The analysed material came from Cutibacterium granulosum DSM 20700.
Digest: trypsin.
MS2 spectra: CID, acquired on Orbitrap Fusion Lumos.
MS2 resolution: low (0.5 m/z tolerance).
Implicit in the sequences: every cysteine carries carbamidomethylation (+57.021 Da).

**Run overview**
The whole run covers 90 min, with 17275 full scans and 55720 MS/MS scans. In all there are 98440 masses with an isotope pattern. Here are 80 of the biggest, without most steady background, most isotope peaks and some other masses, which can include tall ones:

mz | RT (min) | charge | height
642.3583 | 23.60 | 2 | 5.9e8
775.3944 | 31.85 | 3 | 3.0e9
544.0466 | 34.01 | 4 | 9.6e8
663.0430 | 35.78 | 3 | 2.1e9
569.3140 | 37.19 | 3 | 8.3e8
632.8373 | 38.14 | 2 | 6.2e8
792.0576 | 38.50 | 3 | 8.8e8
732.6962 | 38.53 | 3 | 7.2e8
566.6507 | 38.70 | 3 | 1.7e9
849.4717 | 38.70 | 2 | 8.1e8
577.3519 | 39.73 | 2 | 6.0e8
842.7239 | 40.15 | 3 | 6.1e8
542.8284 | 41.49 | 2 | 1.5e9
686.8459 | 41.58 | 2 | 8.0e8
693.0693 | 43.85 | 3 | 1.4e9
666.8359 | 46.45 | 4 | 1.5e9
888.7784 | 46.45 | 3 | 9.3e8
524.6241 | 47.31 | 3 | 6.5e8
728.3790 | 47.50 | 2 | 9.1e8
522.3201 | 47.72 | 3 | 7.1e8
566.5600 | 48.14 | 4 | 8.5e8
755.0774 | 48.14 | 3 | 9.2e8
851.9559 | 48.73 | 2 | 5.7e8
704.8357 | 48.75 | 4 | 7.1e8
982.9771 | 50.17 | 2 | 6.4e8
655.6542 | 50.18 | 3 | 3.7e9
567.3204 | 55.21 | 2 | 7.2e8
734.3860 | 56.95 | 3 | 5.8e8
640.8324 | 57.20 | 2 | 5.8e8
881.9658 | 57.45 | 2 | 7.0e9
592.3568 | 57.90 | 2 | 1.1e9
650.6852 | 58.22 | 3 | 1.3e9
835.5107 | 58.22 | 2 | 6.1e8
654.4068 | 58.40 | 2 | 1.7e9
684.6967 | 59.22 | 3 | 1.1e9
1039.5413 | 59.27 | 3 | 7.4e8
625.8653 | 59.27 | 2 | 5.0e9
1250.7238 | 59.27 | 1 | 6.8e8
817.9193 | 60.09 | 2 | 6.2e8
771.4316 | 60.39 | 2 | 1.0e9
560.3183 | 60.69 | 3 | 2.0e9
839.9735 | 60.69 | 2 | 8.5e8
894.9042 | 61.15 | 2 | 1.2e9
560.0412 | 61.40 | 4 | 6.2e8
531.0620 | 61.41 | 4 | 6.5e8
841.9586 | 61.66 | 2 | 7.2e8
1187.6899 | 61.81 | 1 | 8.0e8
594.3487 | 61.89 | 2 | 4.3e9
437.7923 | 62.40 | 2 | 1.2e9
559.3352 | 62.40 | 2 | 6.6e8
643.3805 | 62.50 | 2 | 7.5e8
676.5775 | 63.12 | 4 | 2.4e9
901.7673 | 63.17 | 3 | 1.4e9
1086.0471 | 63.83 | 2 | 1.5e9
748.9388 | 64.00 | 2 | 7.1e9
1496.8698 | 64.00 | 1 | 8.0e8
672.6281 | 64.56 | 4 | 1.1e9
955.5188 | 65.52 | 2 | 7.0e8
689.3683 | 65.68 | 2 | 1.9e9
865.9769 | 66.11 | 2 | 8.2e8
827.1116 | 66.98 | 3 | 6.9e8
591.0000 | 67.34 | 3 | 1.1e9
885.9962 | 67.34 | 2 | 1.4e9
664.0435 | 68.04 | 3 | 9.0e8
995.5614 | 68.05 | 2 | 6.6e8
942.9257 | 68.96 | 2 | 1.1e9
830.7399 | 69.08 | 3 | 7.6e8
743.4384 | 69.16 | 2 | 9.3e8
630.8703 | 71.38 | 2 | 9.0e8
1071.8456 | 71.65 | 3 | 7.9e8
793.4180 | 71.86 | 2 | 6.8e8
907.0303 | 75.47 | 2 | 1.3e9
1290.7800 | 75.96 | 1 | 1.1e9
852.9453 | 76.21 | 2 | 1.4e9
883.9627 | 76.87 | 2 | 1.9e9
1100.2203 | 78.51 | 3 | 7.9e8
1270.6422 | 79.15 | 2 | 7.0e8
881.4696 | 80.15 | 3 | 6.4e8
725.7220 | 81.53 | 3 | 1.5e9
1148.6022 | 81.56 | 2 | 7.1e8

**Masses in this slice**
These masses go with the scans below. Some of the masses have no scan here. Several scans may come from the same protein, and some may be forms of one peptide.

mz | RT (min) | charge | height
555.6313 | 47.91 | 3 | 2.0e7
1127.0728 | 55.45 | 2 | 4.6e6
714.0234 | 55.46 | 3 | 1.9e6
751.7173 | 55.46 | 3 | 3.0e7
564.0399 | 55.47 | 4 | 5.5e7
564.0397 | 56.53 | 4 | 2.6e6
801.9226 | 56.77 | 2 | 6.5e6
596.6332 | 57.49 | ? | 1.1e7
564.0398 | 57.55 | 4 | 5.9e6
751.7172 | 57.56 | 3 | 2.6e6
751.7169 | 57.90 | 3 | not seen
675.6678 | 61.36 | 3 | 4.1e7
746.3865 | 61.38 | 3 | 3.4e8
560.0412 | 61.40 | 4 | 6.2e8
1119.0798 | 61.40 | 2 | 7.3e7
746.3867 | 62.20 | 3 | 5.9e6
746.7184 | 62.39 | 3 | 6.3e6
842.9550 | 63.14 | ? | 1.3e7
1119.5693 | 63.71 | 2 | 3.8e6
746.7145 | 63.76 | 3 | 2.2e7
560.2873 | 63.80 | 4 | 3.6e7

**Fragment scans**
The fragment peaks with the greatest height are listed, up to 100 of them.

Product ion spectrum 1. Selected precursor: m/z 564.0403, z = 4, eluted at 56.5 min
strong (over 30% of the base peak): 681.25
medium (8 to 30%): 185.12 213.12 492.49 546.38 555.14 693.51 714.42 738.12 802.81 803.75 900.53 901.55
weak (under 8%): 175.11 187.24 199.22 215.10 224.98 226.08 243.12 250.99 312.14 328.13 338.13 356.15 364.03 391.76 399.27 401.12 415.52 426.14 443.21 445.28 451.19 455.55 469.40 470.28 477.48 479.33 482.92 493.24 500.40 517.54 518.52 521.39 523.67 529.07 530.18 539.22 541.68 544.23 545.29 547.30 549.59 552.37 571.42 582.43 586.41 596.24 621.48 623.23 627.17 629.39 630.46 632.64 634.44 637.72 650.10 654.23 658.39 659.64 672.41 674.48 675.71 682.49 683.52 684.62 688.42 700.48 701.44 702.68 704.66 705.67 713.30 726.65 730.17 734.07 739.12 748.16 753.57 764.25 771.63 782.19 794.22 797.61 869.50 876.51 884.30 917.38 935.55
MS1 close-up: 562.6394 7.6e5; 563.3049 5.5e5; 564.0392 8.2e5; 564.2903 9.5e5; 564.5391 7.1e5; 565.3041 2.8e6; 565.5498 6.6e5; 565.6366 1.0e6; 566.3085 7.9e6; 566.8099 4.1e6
Proposed sequence: IVDM(ox)NHAAVDASLEHLFQVK - 99%
From: Pyruvate-flavodoxin oxidoreductase (L860_08700, A0A9X5R0A4)
Fragment matches: a2+ (185.12); b2+ (213.12); b3+ (328.13); y4+ (521.39); y5+ (634.44); y18+++ (681.25); y12++ (693.51); y19+++ (714.42); y7+ (900.53)

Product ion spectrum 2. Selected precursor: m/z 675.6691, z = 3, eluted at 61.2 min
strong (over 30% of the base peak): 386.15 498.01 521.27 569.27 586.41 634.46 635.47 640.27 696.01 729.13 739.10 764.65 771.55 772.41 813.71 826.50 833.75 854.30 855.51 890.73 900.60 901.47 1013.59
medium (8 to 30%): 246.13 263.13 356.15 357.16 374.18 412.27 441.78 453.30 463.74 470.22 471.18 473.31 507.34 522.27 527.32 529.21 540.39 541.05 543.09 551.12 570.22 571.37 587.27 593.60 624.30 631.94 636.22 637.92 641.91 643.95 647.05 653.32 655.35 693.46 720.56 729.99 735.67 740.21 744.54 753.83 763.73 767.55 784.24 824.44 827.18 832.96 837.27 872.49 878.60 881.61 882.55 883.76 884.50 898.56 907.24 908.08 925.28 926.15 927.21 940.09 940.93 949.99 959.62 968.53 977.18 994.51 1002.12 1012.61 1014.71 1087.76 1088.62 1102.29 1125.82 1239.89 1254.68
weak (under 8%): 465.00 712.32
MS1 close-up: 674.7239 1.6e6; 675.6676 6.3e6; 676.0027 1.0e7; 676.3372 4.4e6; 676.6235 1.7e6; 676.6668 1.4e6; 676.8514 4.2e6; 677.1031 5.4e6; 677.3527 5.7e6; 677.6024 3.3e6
Relative to scan 1, the neutral mass is about 228.15 Da lighter. Recurring here: that scan's y4+, y5+, y7+ and y12++.
Proposed sequence: DMNHAAVDASLEHLFQVK - 99%
From: Pyruvate-flavodoxin oxidoreductase (L860_08700, A0A9X5R0A4)
Fragment matches: y2+ (246.13); y3+ (374.18); b13+++ (465.00); b4+ or b10-H2O++ (498.01); y4+ (521.27); y4+ isotope (522.27); y9++ or b5-H2O+ (551.12); b5+ (569.27); y10++ (586.41); y5+ (634.46); y5+ isotope (635.47); b6+ (640.27); y11++ (643.95); y12++ (693.46); y13++ (729.13); y14++ (764.65); y6+ (771.55); y6+ isotope (772.41); b15++ (826.50); y15++ (832.96); b8+ (854.30); b16++ (890.73); y7+ (900.60); y7+ isotope (901.47); b9+ (925.28); b9+ isotope (926.15); b17++ (940.09); y8+ (1013.59); y8+ isotope (1014.71); b12+ (1254.68)

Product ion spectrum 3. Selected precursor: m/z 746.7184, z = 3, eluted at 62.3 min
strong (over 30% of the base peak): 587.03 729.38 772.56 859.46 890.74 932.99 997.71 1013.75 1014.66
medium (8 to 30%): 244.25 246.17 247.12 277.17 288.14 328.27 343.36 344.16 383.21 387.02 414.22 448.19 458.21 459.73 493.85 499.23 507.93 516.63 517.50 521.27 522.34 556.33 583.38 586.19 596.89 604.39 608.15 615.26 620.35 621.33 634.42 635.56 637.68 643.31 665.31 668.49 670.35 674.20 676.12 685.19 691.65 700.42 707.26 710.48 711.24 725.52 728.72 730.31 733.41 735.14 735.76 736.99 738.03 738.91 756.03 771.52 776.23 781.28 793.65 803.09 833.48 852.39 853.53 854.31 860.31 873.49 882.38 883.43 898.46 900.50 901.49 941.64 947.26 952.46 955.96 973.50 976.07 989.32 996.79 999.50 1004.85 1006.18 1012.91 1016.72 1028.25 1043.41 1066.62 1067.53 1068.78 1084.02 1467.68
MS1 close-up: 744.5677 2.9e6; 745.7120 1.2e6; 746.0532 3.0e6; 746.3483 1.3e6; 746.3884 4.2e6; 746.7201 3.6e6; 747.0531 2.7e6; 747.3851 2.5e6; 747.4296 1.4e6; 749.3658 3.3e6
Proposed sequence: not identified

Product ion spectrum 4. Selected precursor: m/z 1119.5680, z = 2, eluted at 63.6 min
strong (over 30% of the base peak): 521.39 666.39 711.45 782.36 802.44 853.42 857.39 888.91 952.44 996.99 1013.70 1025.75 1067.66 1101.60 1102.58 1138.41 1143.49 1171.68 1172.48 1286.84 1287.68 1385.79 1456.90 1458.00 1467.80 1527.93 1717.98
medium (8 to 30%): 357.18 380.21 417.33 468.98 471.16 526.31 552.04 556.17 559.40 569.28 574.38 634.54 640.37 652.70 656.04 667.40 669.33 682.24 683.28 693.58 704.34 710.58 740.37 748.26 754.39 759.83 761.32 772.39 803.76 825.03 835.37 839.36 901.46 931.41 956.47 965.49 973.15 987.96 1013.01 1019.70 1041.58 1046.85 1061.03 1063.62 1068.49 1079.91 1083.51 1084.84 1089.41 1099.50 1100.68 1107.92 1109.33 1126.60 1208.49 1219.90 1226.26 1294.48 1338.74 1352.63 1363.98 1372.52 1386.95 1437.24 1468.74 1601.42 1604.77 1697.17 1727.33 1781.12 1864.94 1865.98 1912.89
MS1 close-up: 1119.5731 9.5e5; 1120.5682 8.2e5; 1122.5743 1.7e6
Against scan 2, the neutral mass is about 213.14 Da heavier. Recurring here: scan 2's y4+, y5+ and y8+. Shifted by that mass: that scan's b5+ to 782.36 (b7+ here), b6+ to 853.42 (b8+ here), b8+ to 1067.66 (b10+ here), b9+ to 1138.41 (b11+ here), b12+ to 1467.80 (b14+ here).
Proposed sequence: IVDMN(deam)HAAVDASLEHLFQVK - 80%
From: Pyruvate-flavodoxin oxidoreductase (L860_08700, A0A9X5R0A4), if the peptide is right
Fragment matches: y4+ (521.39); b5+ (574.38); y5+ (634.54); a6+ (683.28); y12++ or b6-H2O+ (693.58); b6+ (711.45); a7+ or y6-NH3+ (754.39); b7+ (782.36); b8-H2O+ (835.37); b8+ (853.42); b9+ (952.44); y8+ (1013.70); b10+ (1067.66); b10+ isotope (1068.49); b11+ (1138.41); y10+ (1171.68); y11+ (1286.84); y11+ isotope (1287.68); b13+ (1338.74); y12+ (1385.79); y12+ isotope (1386.95); y13+ (1456.90); y13+ isotope (1458.00); b14+ (1467.80); b14+ isotope (1468.74); y14+ (1527.93); b15+ (1604.77); b16+ (1717.98); b17+ (1864.94)

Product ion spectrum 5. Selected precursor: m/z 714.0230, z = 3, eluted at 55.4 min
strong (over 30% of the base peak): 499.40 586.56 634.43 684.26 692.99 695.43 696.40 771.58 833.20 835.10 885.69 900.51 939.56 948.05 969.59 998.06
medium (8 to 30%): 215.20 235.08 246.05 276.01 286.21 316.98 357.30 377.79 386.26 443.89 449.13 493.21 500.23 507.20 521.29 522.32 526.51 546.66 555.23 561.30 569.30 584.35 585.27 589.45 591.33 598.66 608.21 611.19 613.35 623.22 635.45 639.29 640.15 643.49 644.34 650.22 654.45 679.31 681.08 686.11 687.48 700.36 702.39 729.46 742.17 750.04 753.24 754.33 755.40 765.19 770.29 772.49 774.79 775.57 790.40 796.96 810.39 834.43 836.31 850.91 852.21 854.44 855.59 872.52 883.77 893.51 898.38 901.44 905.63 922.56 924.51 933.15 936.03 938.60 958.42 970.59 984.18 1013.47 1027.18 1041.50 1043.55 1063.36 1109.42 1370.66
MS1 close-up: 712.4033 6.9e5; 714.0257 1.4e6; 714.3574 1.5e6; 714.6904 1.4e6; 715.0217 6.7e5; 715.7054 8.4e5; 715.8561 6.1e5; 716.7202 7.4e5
Against scan 1, the neutral mass is about 113.08 Da lighter. The peaks in common include scan 1's y4+, y5+ and y7+. Shifted by that mass: scan 1's b3+ to 215.20 (b2+ here).
Proposed sequence: VDM(ox)NHAAVDASLEHLFQVK - 99%
From: Pyruvate-flavodoxin oxidoreductase (L860_08700, A0A9X5R0A4)
Fragment matches: b2+ (215.20); y4+ (521.29); a5+ (585.27); y10++ (586.56); b5+ (613.35); y5+ (634.43); y5+ isotope (635.45); b6+ (684.26); y6+ (771.58); y6+ isotope (772.49); b15++ (810.39); y15++ (833.20); b8+ (854.44); y7+ (900.51); y7+ isotope (901.44); b17++ (948.05); y8+ (1013.47)

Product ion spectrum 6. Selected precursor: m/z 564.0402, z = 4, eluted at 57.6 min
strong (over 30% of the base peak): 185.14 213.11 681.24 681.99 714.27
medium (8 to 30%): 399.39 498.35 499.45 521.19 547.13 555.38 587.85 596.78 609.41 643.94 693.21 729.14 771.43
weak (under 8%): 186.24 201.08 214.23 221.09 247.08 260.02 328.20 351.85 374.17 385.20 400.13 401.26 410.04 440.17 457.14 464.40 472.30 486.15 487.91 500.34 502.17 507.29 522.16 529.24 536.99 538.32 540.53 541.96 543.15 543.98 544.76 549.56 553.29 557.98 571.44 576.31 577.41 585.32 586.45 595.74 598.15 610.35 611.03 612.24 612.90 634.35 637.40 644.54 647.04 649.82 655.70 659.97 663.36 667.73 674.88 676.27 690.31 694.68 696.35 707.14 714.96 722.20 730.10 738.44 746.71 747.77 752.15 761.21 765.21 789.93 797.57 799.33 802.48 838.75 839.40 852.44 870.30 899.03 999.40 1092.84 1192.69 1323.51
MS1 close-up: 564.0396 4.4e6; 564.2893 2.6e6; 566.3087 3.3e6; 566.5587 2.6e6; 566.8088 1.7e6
The same precursor as scan 1. The peaks in common include scan 1's b2+, b3+, y4+, y5+, y12++, y18+++ and y19+++.
Proposed sequence: IVDM(ox)NHAAVDASLEHLFQVK - 99%
From: Pyruvate-flavodoxin oxidoreductase (L860_08700, A0A9X5R0A4)
Fragment matches: a2+ (185.14); b2+ (213.11); b3+ (328.20); y3+ (374.17); b7++ (399.39); y4+ (521.19); y16-H2O+++ (587.85); y5+ (634.35); y11++ (643.94); y18+++ (681.24); y12++ (693.21); y19+++ (714.27); y13++ (729.14); y6+ (771.43)

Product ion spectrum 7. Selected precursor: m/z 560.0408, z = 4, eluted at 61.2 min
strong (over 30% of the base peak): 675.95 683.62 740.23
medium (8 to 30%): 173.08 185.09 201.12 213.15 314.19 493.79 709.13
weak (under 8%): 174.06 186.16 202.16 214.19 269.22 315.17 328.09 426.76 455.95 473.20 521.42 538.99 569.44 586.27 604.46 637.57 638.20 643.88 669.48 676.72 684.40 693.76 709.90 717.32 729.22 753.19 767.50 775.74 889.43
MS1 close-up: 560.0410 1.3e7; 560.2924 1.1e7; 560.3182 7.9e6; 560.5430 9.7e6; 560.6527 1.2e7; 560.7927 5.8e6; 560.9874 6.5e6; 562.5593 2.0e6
Relative to scan 6, this peptide measures about 16.00 Da lighter. The peaks in common include scan 6's b2+ and y13++. Moved by the same mass, divided by the ion's charge: that scan's y18+++ to 675.95, y19+++ to 709.13.
Proposed sequence: IVDMNHAAVDASLEHLFQVK - 99%
From: Pyruvate-flavodoxin oxidoreductase (L860_08700, A0A9X5R0A4)
Fragment matches: a2+ (185.09); b2+ (213.15); y18+++ (675.95); y12++ (693.76); y19+++ (709.13); y13++ (729.22)

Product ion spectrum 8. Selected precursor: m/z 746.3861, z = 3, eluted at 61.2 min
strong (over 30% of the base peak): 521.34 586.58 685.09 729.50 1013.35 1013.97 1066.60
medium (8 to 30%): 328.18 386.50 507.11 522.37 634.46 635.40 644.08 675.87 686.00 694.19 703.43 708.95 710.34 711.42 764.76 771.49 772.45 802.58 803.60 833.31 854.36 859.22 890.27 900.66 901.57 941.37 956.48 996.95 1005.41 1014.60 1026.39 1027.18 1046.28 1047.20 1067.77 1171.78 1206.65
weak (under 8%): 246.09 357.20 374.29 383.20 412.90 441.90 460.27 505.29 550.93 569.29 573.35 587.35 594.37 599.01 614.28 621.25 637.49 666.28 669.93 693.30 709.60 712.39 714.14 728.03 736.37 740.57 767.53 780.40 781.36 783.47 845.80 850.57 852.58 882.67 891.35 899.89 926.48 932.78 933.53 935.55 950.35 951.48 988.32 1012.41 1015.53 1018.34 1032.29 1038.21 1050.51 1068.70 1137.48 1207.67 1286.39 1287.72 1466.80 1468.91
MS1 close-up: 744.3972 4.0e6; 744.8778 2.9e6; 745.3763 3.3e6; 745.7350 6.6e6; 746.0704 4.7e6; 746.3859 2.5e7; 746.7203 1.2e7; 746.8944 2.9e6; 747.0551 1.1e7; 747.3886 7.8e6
Relative to scan 6, this peptide measures about 16.00 Da lighter. Shared peaks include scan 6's b3+, y3+, y4+, y5+, y6+ and y11++. Moved by the same mass, divided by the ion's charge: scan 6's y18+++ to 675.87, y19+++ to 708.95.
Proposed sequence: IVDMNHAAVDASLEHLFQVK - 99%
From: Pyruvate-flavodoxin oxidoreductase (L860_08700, A0A9X5R0A4)
Fragment matches: b3+ (328.18); y3-NH3+ (357.20); y3+ (374.29); y6++ (386.50); y4+ (521.34); y4+ isotope (522.37); y9++ (550.93); b11++ (569.29); b5+ (573.35); y10++ (586.58); y5+ (634.46); y5+ isotope (635.40); y11++ (644.08); y18+++ (675.87); y19+++ (708.95); b6+ (710.34); y14++ (764.76); y6+ (771.49); b7+ (781.36); b15++ (802.58); y15++ (833.31); b8+ (852.58); b16++ (859.22); y16++ (890.27); y7+ (900.66); b9+ (951.48); b18++ (996.95); y18++ (1013.35); b19++ (1046.28); b10+ (1066.60); b10+ isotope (1067.77); b11+ (1137.48); y10+ (1171.78); b14+ (1466.80)

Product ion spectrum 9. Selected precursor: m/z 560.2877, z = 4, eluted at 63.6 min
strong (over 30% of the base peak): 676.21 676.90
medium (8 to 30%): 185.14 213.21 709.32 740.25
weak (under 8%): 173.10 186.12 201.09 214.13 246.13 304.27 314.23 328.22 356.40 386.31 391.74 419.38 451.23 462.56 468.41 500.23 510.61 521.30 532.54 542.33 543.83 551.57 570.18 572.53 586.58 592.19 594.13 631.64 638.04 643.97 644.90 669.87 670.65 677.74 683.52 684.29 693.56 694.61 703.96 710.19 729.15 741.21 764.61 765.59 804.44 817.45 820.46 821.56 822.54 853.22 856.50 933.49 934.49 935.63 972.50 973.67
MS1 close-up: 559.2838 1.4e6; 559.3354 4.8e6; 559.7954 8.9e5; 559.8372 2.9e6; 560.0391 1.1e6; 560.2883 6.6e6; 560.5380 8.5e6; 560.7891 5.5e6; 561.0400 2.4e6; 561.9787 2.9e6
Relative to scan 8, the neutral mass is about 0.99 Da heavier. The peaks in common include that scan's b3+, y10++, y11++, y14++, y18+++ and y19+++.
Proposed sequence: IVDMN(deam)HAAVDASLEHLFQVK - 85%
From: Pyruvate-flavodoxin oxidoreductase (L860_08700, A0A9X5R0A4)
Fragment matches: a2+ (185.14); b2+ (213.21); b3+ (328.22); y10++ (586.58); y11++ (643.97); b13++ (669.87); y18+++ (676.21); y12++ (693.56); y19+++ (709.32); y13++ (729.15); y14++ (764.61)

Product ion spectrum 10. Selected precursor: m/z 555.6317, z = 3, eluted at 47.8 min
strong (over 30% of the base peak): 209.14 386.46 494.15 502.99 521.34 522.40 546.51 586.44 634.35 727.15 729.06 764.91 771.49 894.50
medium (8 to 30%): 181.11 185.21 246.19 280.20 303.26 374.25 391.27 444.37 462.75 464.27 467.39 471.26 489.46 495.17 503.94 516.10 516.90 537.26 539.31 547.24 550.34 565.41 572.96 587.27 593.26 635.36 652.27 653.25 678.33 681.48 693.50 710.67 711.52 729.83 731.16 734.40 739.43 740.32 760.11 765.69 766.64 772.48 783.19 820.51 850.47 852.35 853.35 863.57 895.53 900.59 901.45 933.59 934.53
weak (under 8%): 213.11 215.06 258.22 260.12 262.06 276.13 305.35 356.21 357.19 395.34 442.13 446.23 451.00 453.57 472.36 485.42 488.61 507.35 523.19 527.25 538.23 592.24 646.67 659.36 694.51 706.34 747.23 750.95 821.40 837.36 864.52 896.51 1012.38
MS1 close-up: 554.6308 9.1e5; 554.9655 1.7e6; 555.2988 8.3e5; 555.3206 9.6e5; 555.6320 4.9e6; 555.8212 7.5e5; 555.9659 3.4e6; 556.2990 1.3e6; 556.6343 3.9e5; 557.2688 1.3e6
Against scan 2, this peptide measures about 360.11 Da lighter. Recurring here: scan 2's y3+, y4+, y5+, y6+, y7+, y10++, y12++ and y13++. Shifted by that mass: that scan's b5+ to 209.14 (b2+ here), b6+ to 280.20 (b3+ here), b8+ to 494.15 (b5+ here), b9+ to 565.41 (b6+ here), b12+ to 894.50 (b9+ here).
Proposed sequence: HAAVDASLEHLFQVK - 99%
From: Pyruvate-flavodoxin oxidoreductase (L860_08700, A0A9X5R0A4)
Fragment matches: a2+ (181.11); b2+ (209.14); y2+ (246.19); b3-H2O+ (262.06); b3+ (280.20); y3-H2O+ (356.21); y3-NH3+ (357.19); y3+ (374.25); y6++ (386.46); b5+ (494.15); b5+ isotope (495.17); y4+ (521.34); a6+ (537.26); b6-H2O+ (547.24); b6+ (565.41); b11++ (572.96); y10++ (586.44); y5+ (634.35); y5+ isotope (635.36); b7+ (652.27); b7+ isotope (653.25); y12++ (693.50); b13++ (710.67); y13++ (729.06); b14++ (760.11); y6+ (771.49); y6+ isotope (772.48); b9+ (894.50); b9+ isotope (895.53); y7+ (900.59)

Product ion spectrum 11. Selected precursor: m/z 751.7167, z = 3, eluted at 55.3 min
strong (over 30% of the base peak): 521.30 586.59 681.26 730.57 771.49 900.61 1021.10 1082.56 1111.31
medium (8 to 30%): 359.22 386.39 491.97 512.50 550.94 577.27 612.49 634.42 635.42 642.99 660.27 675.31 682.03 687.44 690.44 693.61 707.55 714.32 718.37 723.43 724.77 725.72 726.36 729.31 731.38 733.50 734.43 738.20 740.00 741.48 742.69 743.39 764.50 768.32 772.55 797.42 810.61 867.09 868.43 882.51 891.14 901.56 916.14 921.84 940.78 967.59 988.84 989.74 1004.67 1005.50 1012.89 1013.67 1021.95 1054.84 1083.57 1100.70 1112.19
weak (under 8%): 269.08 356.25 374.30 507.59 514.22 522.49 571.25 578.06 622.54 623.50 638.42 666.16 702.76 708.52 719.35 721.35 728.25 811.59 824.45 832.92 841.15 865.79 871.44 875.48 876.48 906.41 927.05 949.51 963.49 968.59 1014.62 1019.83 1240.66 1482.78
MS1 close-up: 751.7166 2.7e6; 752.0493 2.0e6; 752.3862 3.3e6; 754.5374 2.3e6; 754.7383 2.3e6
Same neutral mass as scan 6, in a different charge state, but 2 min earlier. The peaks in common include that scan's y3+, y4+, y5+, y6+, y12++, y18+++ and y19+++.
Proposed sequence: IVDM(ox)NHAAVDASLEHLFQVK - 99%
From: Pyruvate-flavodoxin oxidoreductase (L860_08700, A0A9X5R0A4)
Fragment matches: y3-H2O+ (356.25); y3+ (374.30); y6++ (386.39); y4+ (521.30); y4+ isotope (522.49); y9++ (550.94); b5-H2O+ (571.25); b11++ (577.27); y10++ (586.59); y5+ (634.42); y5+ isotope (635.42); y17+++ (642.99); y18+++ (681.26); y12++ (693.61); y19+++ (714.32); b6+ (726.36); y14++ (764.50); y6+ (771.49); y6+ isotope (772.55); b7+ (797.42); b15++ (810.61); y15++ (832.92); b16++ (867.09); b8+ (868.43); y7-H2O+ (882.51); y7+ (900.61); y7+ isotope (901.56); b17++ (940.78); b9-H2O+ (949.51); y17++ (963.49); b9+ (967.59); b9+ isotope (968.59); b18++ (1004.67); y8+ (1013.67); y8+ isotope (1014.62); y18++ (1021.10); b10+ (1082.56); y9+ (1100.70); b12+ (1240.66); b14+ (1482.78)

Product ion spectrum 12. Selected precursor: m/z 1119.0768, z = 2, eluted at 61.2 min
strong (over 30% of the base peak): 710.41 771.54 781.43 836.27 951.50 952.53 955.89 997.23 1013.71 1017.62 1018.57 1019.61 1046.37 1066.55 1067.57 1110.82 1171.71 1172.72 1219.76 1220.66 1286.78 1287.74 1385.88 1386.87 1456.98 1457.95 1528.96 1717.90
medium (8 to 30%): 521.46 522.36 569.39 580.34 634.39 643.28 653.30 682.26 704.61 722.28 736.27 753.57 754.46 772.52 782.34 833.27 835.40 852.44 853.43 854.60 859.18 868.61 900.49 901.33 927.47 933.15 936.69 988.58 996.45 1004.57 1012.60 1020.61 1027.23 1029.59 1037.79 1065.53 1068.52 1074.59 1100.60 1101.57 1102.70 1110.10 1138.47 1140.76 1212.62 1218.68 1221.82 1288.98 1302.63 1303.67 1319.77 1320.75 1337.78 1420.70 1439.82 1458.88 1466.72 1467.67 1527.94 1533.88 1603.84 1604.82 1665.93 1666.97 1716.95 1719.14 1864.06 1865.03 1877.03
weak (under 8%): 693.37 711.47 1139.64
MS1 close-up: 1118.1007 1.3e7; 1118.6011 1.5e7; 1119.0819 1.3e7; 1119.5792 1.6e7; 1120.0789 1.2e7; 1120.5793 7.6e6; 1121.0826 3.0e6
Same neutral mass as scan 8, at another charge and at about the same time. Shared peaks include scan 8's b14+, b16++, y4+, y5+, y6+, y7+, y10+ and y15++.
Proposed sequence: IVDMNHAAVDASLEHLFQVK - 99%
From: Pyruvate-flavodoxin oxidoreductase (L860_08700, A0A9X5R0A4)
Fragment matches: y4+ (521.46); y5+ (634.39); b6-NH3+ (693.37); b6+ (710.41); b6+ isotope (711.47); y6-H2O+ or a7+ (753.57); y6+ (771.54); y6+ isotope (772.52); b7+ (781.43); b7+ isotope (782.34); y15++ (833.27); b8-NH3+ (835.40); b8+ (852.44); b16++ (859.18); y7+ (900.49); y7+ isotope (901.33); b9+ (951.50); b9+ isotope (952.53); y17++ (955.89); y8+ (1013.71); b10+ (1066.55); b10+ isotope (1067.57); y9+ (1100.60); p-H2O++ (1110.10); y10+ (1171.71); y10+ isotope (1172.72); y11+ (1286.78); y11+ isotope (1287.74); b13-H2O+ (1319.77); b13-NH3+ (1320.75); b13+ (1337.78); y12+ (1385.88); y12+ isotope (1386.87); y13-NH3+ (1439.82); y13+ (1456.98); y13+ isotope (1457.95); b14+ (1466.72); b14+ isotope (1467.67); y14+ (1527.94); b15+ (1603.84); b15+ isotope (1604.82); b16+ (1716.95); b17+ (1864.06)

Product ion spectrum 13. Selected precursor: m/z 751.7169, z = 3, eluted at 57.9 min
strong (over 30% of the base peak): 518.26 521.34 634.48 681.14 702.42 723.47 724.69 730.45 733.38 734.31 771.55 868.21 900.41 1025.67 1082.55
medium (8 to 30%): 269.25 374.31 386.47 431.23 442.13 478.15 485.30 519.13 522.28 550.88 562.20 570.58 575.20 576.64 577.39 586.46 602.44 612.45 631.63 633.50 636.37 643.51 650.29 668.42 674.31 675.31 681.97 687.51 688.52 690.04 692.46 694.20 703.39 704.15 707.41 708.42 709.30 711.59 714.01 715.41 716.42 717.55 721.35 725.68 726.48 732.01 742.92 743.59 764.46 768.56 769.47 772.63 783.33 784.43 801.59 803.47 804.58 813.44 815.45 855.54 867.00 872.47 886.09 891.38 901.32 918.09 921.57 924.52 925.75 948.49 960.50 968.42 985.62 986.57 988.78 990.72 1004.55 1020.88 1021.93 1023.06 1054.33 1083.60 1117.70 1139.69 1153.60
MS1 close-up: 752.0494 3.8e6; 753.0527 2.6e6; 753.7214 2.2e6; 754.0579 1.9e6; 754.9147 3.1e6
Same precursor as scan 11, but 3 min later. The peaks in common include scan 11's y3+, y4+, y5+, y6+, y7+, y10++, y14++ and y18+++.
Proposed sequence: IVDM(ox)NHAAVDASLEHLFQVK - 99%
From: Pyruvate-flavodoxin oxidoreductase (L860_08700, A0A9X5R0A4)
Fragment matches: y3+ (374.31); y4+ (521.34); y4+ isotope (522.28); b11++ or y10-H2O++ (577.39); y10++ (586.46); y5+ (634.48); y18+++ (681.14); b6+ (726.48); y14++ (764.46); y6+ (771.55); y6+ isotope (772.63); b16++ (867.00); b8+ (868.21); y7+ (900.41); y7+ isotope (901.32); b18++ (1004.55); b19++ (1054.33); b10+ (1082.55); b10+ isotope (1083.60); b11+ (1153.60)

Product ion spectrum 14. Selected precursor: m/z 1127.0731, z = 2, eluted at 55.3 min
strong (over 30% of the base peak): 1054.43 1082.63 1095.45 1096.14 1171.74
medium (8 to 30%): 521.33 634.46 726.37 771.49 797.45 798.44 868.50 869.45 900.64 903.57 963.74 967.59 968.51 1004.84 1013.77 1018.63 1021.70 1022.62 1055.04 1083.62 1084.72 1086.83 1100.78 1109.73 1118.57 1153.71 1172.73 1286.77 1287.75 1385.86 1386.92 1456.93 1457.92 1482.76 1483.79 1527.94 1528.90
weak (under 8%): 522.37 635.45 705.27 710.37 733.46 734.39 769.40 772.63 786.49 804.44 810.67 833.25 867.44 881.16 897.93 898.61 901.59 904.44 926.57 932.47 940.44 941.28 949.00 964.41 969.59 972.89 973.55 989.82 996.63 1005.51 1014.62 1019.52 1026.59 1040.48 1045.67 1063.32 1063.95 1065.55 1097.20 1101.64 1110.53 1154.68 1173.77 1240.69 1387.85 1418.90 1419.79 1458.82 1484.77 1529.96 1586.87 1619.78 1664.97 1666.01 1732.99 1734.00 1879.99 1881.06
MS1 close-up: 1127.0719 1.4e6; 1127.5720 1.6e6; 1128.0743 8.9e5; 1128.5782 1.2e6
The same neutral mass as scan 6, at another charge, but 2 min earlier. The peaks in common include scan 6's y4+, y5+ and y6+.
Proposed sequence: IVDM(ox)NHAAVDASLEHLFQVK - 99%
From: Pyruvate-flavodoxin oxidoreductase (L860_08700, A0A9X5R0A4)
Fragment matches: y4+ (521.33); y4+ isotope (522.37); y5+ (634.46); y5+ isotope (635.45); b6+ (726.37); a7+ (769.40); y6+ (771.49); y6+ isotope (772.63); b7+ (797.45); b7+ isotope (798.44); b8+ (868.50); b8+ isotope (869.45); y7+ (900.64); y7+ isotope (901.59); y17++ (963.74); b9+ (967.59); b9+ isotope (968.51); y8-NH3+ (996.63); y8+ (1013.77); b19++ (1054.43); b10-NH3+ (1065.55); b10+ (1082.63); b10+ isotope (1083.62); y9+ (1100.78); y9+ isotope (1101.64); b11+ or y10-H2O+ (1153.71); y10+ (1171.74); y10+ isotope (1172.73); b12+ (1240.69); y11+ (1286.77); y11+ isotope (1287.75); y12+ (1385.86); y12+ isotope (1386.92); y13+ (1456.93); y13+ isotope (1457.92); b14+ (1482.76); y14+ (1527.94); b15+ (1619.78); y15+ (1664.97); y15+ isotope (1666.01); b16+ (1732.99); b16+ isotope (1734.00); b17+ (1879.99)

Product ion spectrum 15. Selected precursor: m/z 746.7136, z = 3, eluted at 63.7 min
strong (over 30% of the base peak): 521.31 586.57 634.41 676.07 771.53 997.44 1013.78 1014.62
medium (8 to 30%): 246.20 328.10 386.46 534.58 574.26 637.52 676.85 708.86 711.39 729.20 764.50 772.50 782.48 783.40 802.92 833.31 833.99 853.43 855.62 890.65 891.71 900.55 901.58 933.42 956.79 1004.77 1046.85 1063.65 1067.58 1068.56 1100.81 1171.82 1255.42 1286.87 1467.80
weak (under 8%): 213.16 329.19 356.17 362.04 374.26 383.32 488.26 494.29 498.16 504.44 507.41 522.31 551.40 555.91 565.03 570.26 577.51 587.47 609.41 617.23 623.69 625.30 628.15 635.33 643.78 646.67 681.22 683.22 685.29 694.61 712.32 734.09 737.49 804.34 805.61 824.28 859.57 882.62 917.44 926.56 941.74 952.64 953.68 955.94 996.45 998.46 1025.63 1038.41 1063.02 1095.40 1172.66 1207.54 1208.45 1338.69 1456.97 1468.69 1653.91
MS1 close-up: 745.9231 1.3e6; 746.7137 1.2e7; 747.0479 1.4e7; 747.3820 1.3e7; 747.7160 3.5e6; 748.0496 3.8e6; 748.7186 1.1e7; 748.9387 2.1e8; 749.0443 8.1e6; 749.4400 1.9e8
The same neutral mass as scan 9, in a different charge state and at about the same time. Recurring here: scan 9's b2+, b3+, y10++, y13++ and y18+++.
Proposed sequence: IVDMN(deam)HAAVDASLEHLFQVK - 95%
From: Pyruvate-flavodoxin oxidoreductase (L860_08700, A0A9X5R0A4)
Fragment matches: b2+ (213.16); y2+ (246.20); b3+ (328.10); y3+ (374.26); y6++ (386.46); y8++ (507.41); y4+ (521.31); y4+ isotope (522.31); b10++ (534.58); b5+ (574.26); y10++ (586.57); y5+ (634.41); y5+ isotope (635.33); y18+++ (676.07); b6+ (711.39); b6+ isotope (712.32); y13++ (729.20); y14++ or b7-H2O+ (764.50); y6+ (771.53); y6+ isotope (772.50); b7+ (782.48); b7+ isotope (783.40); b15++ (802.92); y15++ (833.31); b8+ (853.43); b16++ (859.57); y16++ (890.65); y7+ (900.55); y7+ isotope (901.58); b17++ (933.42); b9+ (952.64); b18++ (997.44); y18-H2O++ (1004.77); y8+ or y18++ (1013.78); b19++ (1046.85); y19++ (1063.02); b10+ (1067.58); y9+ (1100.81); y10+ (1171.82); y10+ isotope (1172.66); y11+ (1286.87); b13+ (1338.69); y13+ (1456.97); b14+ (1467.80); b14+ isotope (1468.69)

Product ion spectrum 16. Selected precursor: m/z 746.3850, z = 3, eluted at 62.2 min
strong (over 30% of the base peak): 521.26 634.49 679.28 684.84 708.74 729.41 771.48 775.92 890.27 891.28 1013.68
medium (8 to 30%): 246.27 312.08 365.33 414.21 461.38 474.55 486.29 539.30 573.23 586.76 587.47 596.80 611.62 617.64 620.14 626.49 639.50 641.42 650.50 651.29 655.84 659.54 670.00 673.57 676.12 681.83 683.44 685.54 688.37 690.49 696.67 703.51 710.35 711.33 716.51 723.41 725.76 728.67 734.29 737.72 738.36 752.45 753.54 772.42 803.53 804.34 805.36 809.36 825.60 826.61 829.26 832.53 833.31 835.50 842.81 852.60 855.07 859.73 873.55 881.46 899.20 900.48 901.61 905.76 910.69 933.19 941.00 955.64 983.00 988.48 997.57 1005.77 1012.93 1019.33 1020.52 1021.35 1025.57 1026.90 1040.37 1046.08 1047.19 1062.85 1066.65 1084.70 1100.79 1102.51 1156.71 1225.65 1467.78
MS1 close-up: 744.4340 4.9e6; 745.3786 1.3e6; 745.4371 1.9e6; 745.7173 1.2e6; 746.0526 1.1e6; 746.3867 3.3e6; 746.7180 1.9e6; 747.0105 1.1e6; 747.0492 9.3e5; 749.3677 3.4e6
The same precursor as scan 8. The peaks in common include that scan's b19++, y4+, y5+, y6+, y7+, y16++, y18++ and y19+++.
Proposed sequence: IVDMNHAAVDASLEHLFQVK - 99%
From: Pyruvate-flavodoxin oxidoreductase (L860_08700, A0A9X5R0A4)
Fragment matches: y2+ (246.27); y4+ (521.26); b5+ or b16+++ (573.23); y5+ (634.49); y19+++ (708.74); b6+ (710.35); y6+ (771.48); y6+ isotope (772.42); b8+ (852.60); y16++ (890.27); y7+ (900.48); y7+ isotope (901.61); y17++ (955.64); y18++ (1012.93); y8+ (1013.68); b19++ (1046.08); y19++ (1062.85); b10+ (1066.65); y9+ (1100.79)

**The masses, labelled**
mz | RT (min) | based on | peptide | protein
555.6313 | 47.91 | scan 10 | HAAVDASLEHLFQVK | Pyruvate-flavodoxin oxidoreductase (A0A9X5R0A4)
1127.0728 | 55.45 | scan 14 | IVDM(ox)NHAAVDASLEHLFQVK | Pyruvate-flavodoxin oxidoreductase (A0A9X5R0A4)
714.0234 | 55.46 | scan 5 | VDM(ox)NHAAVDASLEHLFQVK | Pyruvate-flavodoxin oxidoreductase (A0A9X5R0A4)
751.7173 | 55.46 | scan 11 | IVDM(ox)NHAAVDASLEHLFQVK | Pyruvate-flavodoxin oxidoreductase (A0A9X5R0A4)
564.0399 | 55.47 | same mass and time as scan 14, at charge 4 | IVDM(ox)NHAAVDASLEHLFQVK | Pyruvate-flavodoxin oxidoreductase (A0A9X5R0A4)
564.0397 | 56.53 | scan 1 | IVDM(ox)NHAAVDASLEHLFQVK | Pyruvate-flavodoxin oxidoreductase (A0A9X5R0A4)
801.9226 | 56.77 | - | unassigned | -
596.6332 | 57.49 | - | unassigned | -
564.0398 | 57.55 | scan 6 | IVDM(ox)NHAAVDASLEHLFQVK | Pyruvate-flavodoxin oxidoreductase (A0A9X5R0A4)
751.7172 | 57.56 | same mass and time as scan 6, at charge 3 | IVDM(ox)NHAAVDASLEHLFQVK | Pyruvate-flavodoxin oxidoreductase (A0A9X5R0A4)
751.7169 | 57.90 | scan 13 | IVDM(ox)NHAAVDASLEHLFQVK | Pyruvate-flavodoxin oxidoreductase (A0A9X5R0A4)
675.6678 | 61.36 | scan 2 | DMNHAAVDASLEHLFQVK | Pyruvate-flavodoxin oxidoreductase (A0A9X5R0A4)
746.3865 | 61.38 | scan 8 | IVDMNHAAVDASLEHLFQVK | Pyruvate-flavodoxin oxidoreductase (A0A9X5R0A4)
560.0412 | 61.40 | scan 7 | IVDMNHAAVDASLEHLFQVK | Pyruvate-flavodoxin oxidoreductase (A0A9X5R0A4)
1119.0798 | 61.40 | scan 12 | IVDMNHAAVDASLEHLFQVK | Pyruvate-flavodoxin oxidoreductase (A0A9X5R0A4)
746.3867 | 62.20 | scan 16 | IVDMNHAAVDASLEHLFQVK | Pyruvate-flavodoxin oxidoreductase (A0A9X5R0A4)
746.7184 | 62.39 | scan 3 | unassigned | -
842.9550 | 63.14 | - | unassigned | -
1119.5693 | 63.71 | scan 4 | IVDMN(deam)HAAVDASLEHLFQVK (uncertain) | Pyruvate-flavodoxin oxidoreductase (A0A9X5R0A4), if the peptide is right
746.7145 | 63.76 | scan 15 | IVDMN(deam)HAAVDASLEHLFQVK | Pyruvate-flavodoxin oxidoreductase (A0A9X5R0A4)
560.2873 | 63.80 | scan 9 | IVDMN(deam)HAAVDASLEHLFQVK | Pyruvate-flavodoxin oxidoreductase (A0A9X5R0A4)

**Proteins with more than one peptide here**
- Scans 1, 2, 5, 6, 7, 8, 9, 10, 11, 12, 13, 14, 15 and 16: 4 peptides of Pyruvate-flavodoxin oxidoreductase (L860_08700, A0A9X5R0A4). These scans cover residues 601-620 of its 1199 residues. Scan 4 may belong here too.